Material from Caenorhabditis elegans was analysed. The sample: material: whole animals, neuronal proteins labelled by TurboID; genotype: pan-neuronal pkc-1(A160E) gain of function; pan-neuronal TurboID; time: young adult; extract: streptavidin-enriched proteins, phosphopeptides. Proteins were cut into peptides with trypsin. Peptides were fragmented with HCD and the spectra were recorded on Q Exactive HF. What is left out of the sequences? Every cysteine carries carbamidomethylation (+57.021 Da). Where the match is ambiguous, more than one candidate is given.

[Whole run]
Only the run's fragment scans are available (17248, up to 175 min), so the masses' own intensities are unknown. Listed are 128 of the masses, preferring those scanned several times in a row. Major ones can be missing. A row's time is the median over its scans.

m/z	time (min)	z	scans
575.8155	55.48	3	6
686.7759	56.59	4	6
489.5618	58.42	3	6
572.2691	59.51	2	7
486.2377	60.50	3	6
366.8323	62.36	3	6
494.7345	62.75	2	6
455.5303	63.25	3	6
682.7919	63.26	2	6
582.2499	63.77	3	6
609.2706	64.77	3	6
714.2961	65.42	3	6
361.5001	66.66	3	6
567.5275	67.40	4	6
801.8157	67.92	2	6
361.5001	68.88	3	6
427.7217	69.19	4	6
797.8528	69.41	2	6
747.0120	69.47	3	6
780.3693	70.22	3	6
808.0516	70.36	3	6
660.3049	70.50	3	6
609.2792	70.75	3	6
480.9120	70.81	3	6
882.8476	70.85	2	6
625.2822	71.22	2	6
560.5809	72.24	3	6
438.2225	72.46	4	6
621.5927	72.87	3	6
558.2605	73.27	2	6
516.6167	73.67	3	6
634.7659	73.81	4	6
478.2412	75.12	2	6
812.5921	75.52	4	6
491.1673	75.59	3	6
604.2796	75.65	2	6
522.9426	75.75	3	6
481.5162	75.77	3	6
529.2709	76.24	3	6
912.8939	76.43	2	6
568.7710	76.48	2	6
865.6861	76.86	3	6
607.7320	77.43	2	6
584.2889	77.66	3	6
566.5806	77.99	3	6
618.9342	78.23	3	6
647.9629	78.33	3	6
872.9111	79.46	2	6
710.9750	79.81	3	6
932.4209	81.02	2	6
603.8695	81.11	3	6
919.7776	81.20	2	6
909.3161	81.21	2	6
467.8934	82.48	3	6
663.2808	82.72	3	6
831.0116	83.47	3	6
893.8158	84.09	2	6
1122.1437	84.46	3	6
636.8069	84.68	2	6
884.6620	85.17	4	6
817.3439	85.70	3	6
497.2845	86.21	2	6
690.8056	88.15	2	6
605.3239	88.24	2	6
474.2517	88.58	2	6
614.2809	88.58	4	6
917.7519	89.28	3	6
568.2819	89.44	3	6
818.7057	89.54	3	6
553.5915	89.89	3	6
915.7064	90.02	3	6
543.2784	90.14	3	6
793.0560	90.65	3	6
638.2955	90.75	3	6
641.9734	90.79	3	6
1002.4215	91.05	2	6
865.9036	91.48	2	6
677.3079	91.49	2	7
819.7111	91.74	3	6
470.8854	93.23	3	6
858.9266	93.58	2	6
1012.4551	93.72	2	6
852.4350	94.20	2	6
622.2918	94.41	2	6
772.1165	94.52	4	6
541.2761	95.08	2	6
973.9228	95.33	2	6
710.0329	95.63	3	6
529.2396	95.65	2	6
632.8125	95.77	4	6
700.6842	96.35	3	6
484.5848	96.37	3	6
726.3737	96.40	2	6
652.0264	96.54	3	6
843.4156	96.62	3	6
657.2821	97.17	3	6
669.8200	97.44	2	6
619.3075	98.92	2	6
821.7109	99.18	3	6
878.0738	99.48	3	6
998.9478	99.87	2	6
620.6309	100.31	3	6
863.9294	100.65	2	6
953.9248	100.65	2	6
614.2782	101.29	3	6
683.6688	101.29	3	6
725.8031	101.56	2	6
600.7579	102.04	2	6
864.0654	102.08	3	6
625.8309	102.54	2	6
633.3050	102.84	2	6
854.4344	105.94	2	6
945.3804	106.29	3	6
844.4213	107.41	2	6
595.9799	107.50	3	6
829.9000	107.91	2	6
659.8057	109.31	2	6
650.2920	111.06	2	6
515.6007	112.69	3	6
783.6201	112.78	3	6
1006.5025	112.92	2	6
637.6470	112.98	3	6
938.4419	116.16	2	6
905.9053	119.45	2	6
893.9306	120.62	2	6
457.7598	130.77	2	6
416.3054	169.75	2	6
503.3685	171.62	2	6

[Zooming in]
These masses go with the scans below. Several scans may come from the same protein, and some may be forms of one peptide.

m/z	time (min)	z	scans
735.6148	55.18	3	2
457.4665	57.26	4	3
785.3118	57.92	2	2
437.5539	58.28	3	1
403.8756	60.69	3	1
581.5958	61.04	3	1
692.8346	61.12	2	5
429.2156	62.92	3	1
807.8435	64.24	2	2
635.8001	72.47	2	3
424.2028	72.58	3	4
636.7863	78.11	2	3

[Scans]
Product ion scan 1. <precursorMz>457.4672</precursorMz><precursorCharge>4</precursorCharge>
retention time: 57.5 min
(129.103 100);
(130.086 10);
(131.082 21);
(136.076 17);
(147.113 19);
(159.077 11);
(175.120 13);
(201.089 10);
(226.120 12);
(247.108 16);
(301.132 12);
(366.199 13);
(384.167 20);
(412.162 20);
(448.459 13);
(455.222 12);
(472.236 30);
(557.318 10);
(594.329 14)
Peaks accounted for: none
Proposed peptide: none found

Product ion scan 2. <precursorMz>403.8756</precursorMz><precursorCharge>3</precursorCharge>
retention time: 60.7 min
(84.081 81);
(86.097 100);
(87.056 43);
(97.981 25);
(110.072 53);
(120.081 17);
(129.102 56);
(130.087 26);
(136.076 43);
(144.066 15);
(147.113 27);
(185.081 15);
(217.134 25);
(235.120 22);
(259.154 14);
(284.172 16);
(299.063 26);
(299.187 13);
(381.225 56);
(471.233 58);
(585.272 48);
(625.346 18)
Peaks accounted for: 84.081 is Imm-K-NH3, 87.056 is Imm-N, 110.072 is Imm-H, 120.081 is Imm-F, 129.102 is y1-H2O+, 130.087 is y1-NH3+, 147.113 is y1+, 235.120 is internal-PH, 284.172 is y2+, 299.187 is b3+, 381.225 is y3+, 471.233 is b5+, 585.272 is b6+, 625.346 is y5+
Proposed peptide: RAAGDNPFPHK, probability 0.99

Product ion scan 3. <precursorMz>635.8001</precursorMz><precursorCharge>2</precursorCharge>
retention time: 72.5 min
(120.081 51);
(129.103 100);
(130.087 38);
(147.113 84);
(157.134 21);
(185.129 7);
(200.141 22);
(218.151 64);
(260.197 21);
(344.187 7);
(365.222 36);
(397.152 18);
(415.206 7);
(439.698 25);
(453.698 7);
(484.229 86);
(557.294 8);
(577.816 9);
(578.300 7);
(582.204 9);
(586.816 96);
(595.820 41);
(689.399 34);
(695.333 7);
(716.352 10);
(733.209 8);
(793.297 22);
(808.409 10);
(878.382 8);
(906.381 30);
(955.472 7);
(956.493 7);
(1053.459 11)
Peaks accounted for: 120.081 is Imm-F, 129.103 is y1-H2O+, 130.087 is y1-NH3+, 147.113 is y1+, 200.141 is y2-H2O+, 218.151 is y2+, 365.222 is y3+, 397.152 is b7++, 415.206 is b4+, 453.698 is b8++, 484.229 is b5-H3PO4+, 582.204 is b5+, 586.816 is precursor-H3PO4++, 689.399 is y6+, 695.333 is b7-H3PO4+, 793.297 is b7+, 808.409 is b8-H3PO4+, 906.381 is b8+, 955.472 is b9-H3PO4+, 1053.459 is b9+
Proposed peptide: SGRNS(ph)PNIFAK, probability 0.98

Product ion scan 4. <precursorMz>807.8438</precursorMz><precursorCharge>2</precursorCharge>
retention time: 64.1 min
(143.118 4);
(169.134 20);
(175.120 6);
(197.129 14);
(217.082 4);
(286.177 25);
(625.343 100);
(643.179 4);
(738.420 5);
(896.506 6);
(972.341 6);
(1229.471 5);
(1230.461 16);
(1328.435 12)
Peaks accounted for: 175.120 is y1+, 217.082 is b2+, 625.343 is y5+, 738.420 is y6+, 896.506 is y8+, 972.341 is b9-H2O+
Proposed peptide: TDS(ph)GDYGTLPPQQR, probability 0.45; alternatively TDSGDY(ph)GTLPPQQR, probability 0.35; alternatively T(ph)DSGDYGTLPPQQR, probability 0.05
The peaks do not settle the modification site.

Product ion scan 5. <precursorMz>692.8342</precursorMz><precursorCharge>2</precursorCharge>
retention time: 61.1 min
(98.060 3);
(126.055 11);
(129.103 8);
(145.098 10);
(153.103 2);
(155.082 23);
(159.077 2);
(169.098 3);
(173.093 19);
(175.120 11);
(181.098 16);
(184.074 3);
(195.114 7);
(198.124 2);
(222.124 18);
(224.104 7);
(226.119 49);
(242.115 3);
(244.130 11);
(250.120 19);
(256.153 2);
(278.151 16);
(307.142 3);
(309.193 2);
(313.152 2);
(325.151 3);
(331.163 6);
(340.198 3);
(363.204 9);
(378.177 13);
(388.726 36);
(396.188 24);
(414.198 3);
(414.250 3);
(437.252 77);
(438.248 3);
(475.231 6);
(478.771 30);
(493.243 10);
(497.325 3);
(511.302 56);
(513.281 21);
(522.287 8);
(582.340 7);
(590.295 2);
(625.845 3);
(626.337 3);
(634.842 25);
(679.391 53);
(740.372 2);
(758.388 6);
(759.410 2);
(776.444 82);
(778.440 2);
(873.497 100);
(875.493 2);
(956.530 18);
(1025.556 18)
Peaks accounted for: 145.098 is a2+, 155.082 is b2-H2O+, 159.077 is internal-AS, 169.098 is internal-PA, 173.093 is b2+, 175.120 is y1+, 195.114 is internal-PP, 226.119 is b3-H2O+, 244.130 is b3+, 313.152 is b4-H2O+, 331.163 is b4+, 340.198 is y7++, 363.204 is internal-PPPA, 388.726 is y8++, 414.198 is b5-H3PO4+, 414.250 is y4+, 437.252 is y9++, 478.771 is y10-H3PO4++, 511.302 is y5+, 522.287 is y11-H3PO4++, 582.340 is y6+, 679.391 is y7+, 776.444 is y8+, 873.497 is y9+, 956.530 is y10-H3PO4+
Proposed peptide: ATAST(ph)PPPAPPAAR, probability 0.99

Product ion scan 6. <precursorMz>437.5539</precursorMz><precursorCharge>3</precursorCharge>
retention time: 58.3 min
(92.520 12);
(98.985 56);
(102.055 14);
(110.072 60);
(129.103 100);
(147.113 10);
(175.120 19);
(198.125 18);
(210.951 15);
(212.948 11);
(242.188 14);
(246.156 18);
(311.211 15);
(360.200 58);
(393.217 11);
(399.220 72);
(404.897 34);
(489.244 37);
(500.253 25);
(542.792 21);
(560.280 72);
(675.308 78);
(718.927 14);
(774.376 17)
Peaks accounted for: 102.055 is Imm-E, 175.120 is y1+, 242.188 is b2+, 246.156 is y2+, 311.211 is b3-H3PO4+, 360.200 is y3+, 404.897 is precursor-H3PO4+++, 489.244 is y4+, 542.792 is y10-H3PO4++, 560.280 is y5+, 675.308 is y6+, 774.376 is y7+
Proposed peptide: KLS(ph)KVDAENAR, probability 0.99

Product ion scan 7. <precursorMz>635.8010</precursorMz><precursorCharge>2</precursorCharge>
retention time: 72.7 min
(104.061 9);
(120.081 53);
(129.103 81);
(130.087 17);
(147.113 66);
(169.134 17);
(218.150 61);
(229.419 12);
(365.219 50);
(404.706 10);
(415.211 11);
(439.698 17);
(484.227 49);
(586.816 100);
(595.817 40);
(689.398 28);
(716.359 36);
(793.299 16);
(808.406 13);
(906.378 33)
The same precursor as scan 3 and at about the same time. Recurring here: that scan's b7+, b8+, y1+, y2+, y3+ and y6+.
Peaks accounted for: 120.081 is Imm-F, 129.103 is y1-H2O+, 130.087 is y1-NH3+, 147.113 is y1+, 218.150 is y2+, 365.219 is y3+, 404.706 is b8-H3PO4++, 484.227 is b5-H3PO4+, 586.816 is precursor-H3PO4++, 689.398 is y6+, 793.299 is b7+, 808.406 is b8-H3PO4+, 906.378 is b8+
Proposed peptide: SGRNS(ph)PNIFAK, probability 0.95

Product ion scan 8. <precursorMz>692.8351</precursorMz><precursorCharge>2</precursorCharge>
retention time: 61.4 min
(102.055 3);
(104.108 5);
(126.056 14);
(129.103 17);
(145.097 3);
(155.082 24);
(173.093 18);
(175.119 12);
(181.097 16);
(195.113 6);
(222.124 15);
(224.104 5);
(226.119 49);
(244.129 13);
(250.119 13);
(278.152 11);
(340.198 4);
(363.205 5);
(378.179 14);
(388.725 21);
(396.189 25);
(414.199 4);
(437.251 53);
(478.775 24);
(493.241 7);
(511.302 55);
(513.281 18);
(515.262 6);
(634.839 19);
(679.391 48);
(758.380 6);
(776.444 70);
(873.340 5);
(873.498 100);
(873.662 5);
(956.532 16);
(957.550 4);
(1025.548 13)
Same precursor as scan 5 and at about the same time. The peaks in common include scan 5's y1+, y5+, y7+, y7++, y8+, y8++, y9+ and y9++.
Peaks accounted for: 145.097 is a2+, 155.082 is b2-H2O+, 173.093 is b2+, 175.119 is y1+, 195.113 is internal-PP, 226.119 is b3-H2O+, 244.129 is b3+, 340.198 is y7++, 363.205 is internal-PPPA, 388.725 is y8++, 414.199 is b5-H3PO4+, 437.251 is y9++, 478.775 is y10-H3PO4++, 511.302 is y5+, 679.391 is y7+, 776.444 is y8+, 873.498 is y9+, 956.532 is y10-H3PO4+
Proposed peptide: ATAST(ph)PPPAPPAAR, probability 0.98

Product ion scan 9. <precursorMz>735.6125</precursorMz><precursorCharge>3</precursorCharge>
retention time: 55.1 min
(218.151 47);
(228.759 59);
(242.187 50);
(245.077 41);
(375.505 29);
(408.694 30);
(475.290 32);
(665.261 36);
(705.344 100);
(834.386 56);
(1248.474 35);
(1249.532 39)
Peaks accounted for: 218.151 is y2+, 242.187 is b2+, 245.077 is internal-ED, 408.694 is y7-H2O++, 475.290 is y4+, 705.344 is y6+, 834.386 is y7+
Proposed peptide: IKEEDDEDS(ph)DDEDDEKAK, probability 0.90

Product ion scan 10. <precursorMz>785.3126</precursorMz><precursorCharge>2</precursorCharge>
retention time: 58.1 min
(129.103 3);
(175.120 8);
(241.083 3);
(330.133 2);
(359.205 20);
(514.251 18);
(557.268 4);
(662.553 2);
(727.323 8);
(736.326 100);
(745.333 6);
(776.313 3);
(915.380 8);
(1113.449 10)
Peaks accounted for: 175.120 is y1+, 241.083 is b2-H2O+, 330.133 is b3+, 359.205 is y3+, 514.251 is y10-H3PO4++, 557.268 is y5-H3PO4+, 736.326 is precursor-H3PO4++, 776.313 is precursor-H2O++, 915.380 is b9+, 1113.449 is b11-H3PO4+
Proposed peptide: (ac)-SEADAGARDES(ph)PSR, probability 0.90

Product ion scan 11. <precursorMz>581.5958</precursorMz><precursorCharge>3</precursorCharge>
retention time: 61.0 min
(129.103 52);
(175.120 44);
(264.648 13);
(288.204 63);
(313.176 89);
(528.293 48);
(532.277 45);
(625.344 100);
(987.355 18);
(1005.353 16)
Peaks accounted for: 175.120 is y1+, 264.648 is y4++, 313.176 is y5++, 528.293 is y4+, 625.344 is y5+, 987.355 is b9-H2O+, 1005.353 is b9+
Proposed peptide: KTDSGDY(ph)GTLPPQQR, probability 0.50; alternatively KTDS(ph)GDYGTLPPQQR, probability 0.25; alternatively KT(ph)DSGDYGTLPPQQR, probability 0.10
The peaks do not settle the modification site.

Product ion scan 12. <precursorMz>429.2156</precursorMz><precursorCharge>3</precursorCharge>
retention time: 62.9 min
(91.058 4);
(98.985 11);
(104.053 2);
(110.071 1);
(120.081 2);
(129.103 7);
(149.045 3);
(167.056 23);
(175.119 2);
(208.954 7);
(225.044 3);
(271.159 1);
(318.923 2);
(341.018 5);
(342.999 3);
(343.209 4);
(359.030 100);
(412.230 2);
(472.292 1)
Peaks accounted for: 120.081 is Imm-F, 175.119 is y1+, 343.209 is y3+, 412.230 is y4-H3PO4+
Proposed peptide: KFDGLSKS(ph)PAR, probability 0.85; alternatively KFDGLS(ph)KSPAR, probability 0.05
The peaks do not settle the modification site.

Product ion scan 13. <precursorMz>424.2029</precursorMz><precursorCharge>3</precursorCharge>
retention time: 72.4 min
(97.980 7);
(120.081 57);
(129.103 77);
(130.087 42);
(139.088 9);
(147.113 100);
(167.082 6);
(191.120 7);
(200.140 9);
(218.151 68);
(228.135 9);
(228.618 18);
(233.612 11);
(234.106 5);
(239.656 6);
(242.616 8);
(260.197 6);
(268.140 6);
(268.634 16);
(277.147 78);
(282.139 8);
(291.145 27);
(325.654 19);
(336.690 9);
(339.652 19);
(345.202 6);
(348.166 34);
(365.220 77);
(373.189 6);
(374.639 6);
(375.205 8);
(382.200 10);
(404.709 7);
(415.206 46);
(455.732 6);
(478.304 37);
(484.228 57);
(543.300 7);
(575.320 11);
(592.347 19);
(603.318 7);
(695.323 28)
The same neutral mass as scan 7, in a different charge state and at about the same time. The peaks in common include that scan's y1+, y2+ and y3+.
Peaks accounted for: 120.081 is Imm-F, 129.103 is y1-H2O+, 130.087 is y1-NH3+, 147.113 is y1+, 200.140 is y2-H2O+, 218.151 is y2+, 228.135 is internal-NI, 239.656 is y4++, 242.616 is b5-H3PO4++, 291.145 is b6-H3PO4++, 336.690 is y6-NH3++, 345.202 is y6++, 348.166 is b7-H3PO4++, 365.220 is y3+, 375.205 is internal-NIF, 404.709 is b8-H3PO4++, 415.206 is b4+, 478.304 is y4+, 484.228 is b5-H3PO4+, 543.300 is y10-H3PO4++, 575.320 is y5-NH3+, 592.347 is y5+, 695.323 is b7-H3PO4+
Proposed peptide: SGRNS(ph)PNIFAK, probability 0.95

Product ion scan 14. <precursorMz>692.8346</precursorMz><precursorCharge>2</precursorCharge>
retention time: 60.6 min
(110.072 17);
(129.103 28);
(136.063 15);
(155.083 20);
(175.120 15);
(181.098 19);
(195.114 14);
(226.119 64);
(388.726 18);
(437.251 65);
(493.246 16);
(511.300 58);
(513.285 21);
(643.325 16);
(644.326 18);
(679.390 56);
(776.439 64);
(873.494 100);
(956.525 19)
Same precursor as scan 5. The peaks in common include that scan's y1+, y5+, y7+, y8+, y8++, y9+ and y9++.
Peaks accounted for: 155.083 is b2-H2O+, 175.120 is y1+, 195.114 is internal-PP, 226.119 is b3-H2O+, 388.726 is y8++, 437.251 is y9++, 511.300 is y5+, 679.390 is y7+, 776.439 is y8+, 873.494 is y9+, 956.525 is y10-H3PO4+
Proposed peptide: ATAST(ph)PPPAPPAAR, probability 0.65; alternatively AT(ph)ASTPPPAPPAAR, probability 0.20; alternatively ATAS(ph)TPPPAPPAAR, probability 0.05
The peaks do not settle the modification site.

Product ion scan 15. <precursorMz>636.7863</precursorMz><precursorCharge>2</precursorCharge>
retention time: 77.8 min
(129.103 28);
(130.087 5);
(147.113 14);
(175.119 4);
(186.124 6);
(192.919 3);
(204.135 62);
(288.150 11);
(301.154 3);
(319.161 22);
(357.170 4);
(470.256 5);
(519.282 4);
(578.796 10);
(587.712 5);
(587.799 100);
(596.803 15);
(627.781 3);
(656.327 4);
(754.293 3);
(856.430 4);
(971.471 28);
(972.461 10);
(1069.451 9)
Peaks accounted for: 129.103 is y1-H2O+, 130.087 is y1-NH3+, 147.113 is y1+, 186.124 is y2-H2O+, 204.135 is y2+, 288.150 is b2+, 301.154 is y3-H2O+, 319.161 is y3+, 357.170 is b3-H3PO4+, 470.256 is b4-H3PO4+, 519.282 is y5+, 587.799 is precursor-H3PO4++, 627.781 is precursor-H2O++, 656.327 is b6-H3PO4+, 754.293 is b6+, 856.430 is b8-H3PO4+, 971.471 is b9-H3PO4+, 1069.451 is b9+
Proposed peptide: RMS(ph)IGESIDGK, probability 0.99

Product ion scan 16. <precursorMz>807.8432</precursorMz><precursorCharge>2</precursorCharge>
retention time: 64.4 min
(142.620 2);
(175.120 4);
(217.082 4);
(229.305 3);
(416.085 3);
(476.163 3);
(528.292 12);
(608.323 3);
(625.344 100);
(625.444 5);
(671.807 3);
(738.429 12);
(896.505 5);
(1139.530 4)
Peaks accounted for: 175.120 is y1+, 217.082 is b2+, 416.085 is internal-GDY(ph), 476.163 is b5+, 528.292 is y4+, 608.323 is y5-NH3+, 625.344 is y5+, 738.429 is y6+, 896.505 is y8+, 1139.530 is y9+
Proposed peptide: TDSGDY(ph)GTLPPQQR, probability 0.95

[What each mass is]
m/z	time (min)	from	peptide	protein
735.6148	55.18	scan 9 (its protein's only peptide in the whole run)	IKEEDDEDS(ph)DDEDDEKAK	top-1 (rests on one peptide)
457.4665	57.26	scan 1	unknown	-
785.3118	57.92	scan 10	(ac)-SEADAGARDES(ph)PSR	dot-1.1
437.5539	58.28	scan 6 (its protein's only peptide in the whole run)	KLS(ph)KVDAENAR	rap-3 (rests on one peptide)
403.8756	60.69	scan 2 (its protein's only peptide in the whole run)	RAAGDNPFPHK	kars-1 (rests on one peptide)
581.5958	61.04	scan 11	KTDSGDY(ph)GTLPPQQR (site uncertain)	toca-1
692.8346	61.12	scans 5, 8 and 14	ATAST(ph)PPPAPPAAR	dot-1.1
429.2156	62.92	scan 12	KFDGLSKS(ph)PAR (site uncertain)	unc-84
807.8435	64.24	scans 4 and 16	TDSGDY(ph)GTLPPQQR	toca-1
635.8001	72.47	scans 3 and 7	SGRNS(ph)PNIFAK	unc-84
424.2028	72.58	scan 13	SGRNS(ph)PNIFAK	unc-84
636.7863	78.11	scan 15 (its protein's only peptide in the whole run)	RMS(ph)IGESIDGK	ced-9 (rests on one peptide)

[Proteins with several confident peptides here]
- Scans 3, 7, 12 and 13: 2 peptides of Nuclear migration and anchoring protein unc-84 (unc-84, Q20745). These scans cover residues 25-35 and 249-259 of its 1111 residues.
- Scans 4, 11 and 16: 2 peptides of Transducer of Cdc42-dependent actin assembly protein 1 homolog (toca-1, Q19253). These scans cover residues 351-365 of its 592 residues.
- Scans 5, 8, 10 and 14: 2 peptides of Histone-lysine N-methyltransferase, H3 lysine-79 specific (dot-1.1, Q6AW06). These scans cover residues 2-15 and 542-555 of its 946 residues.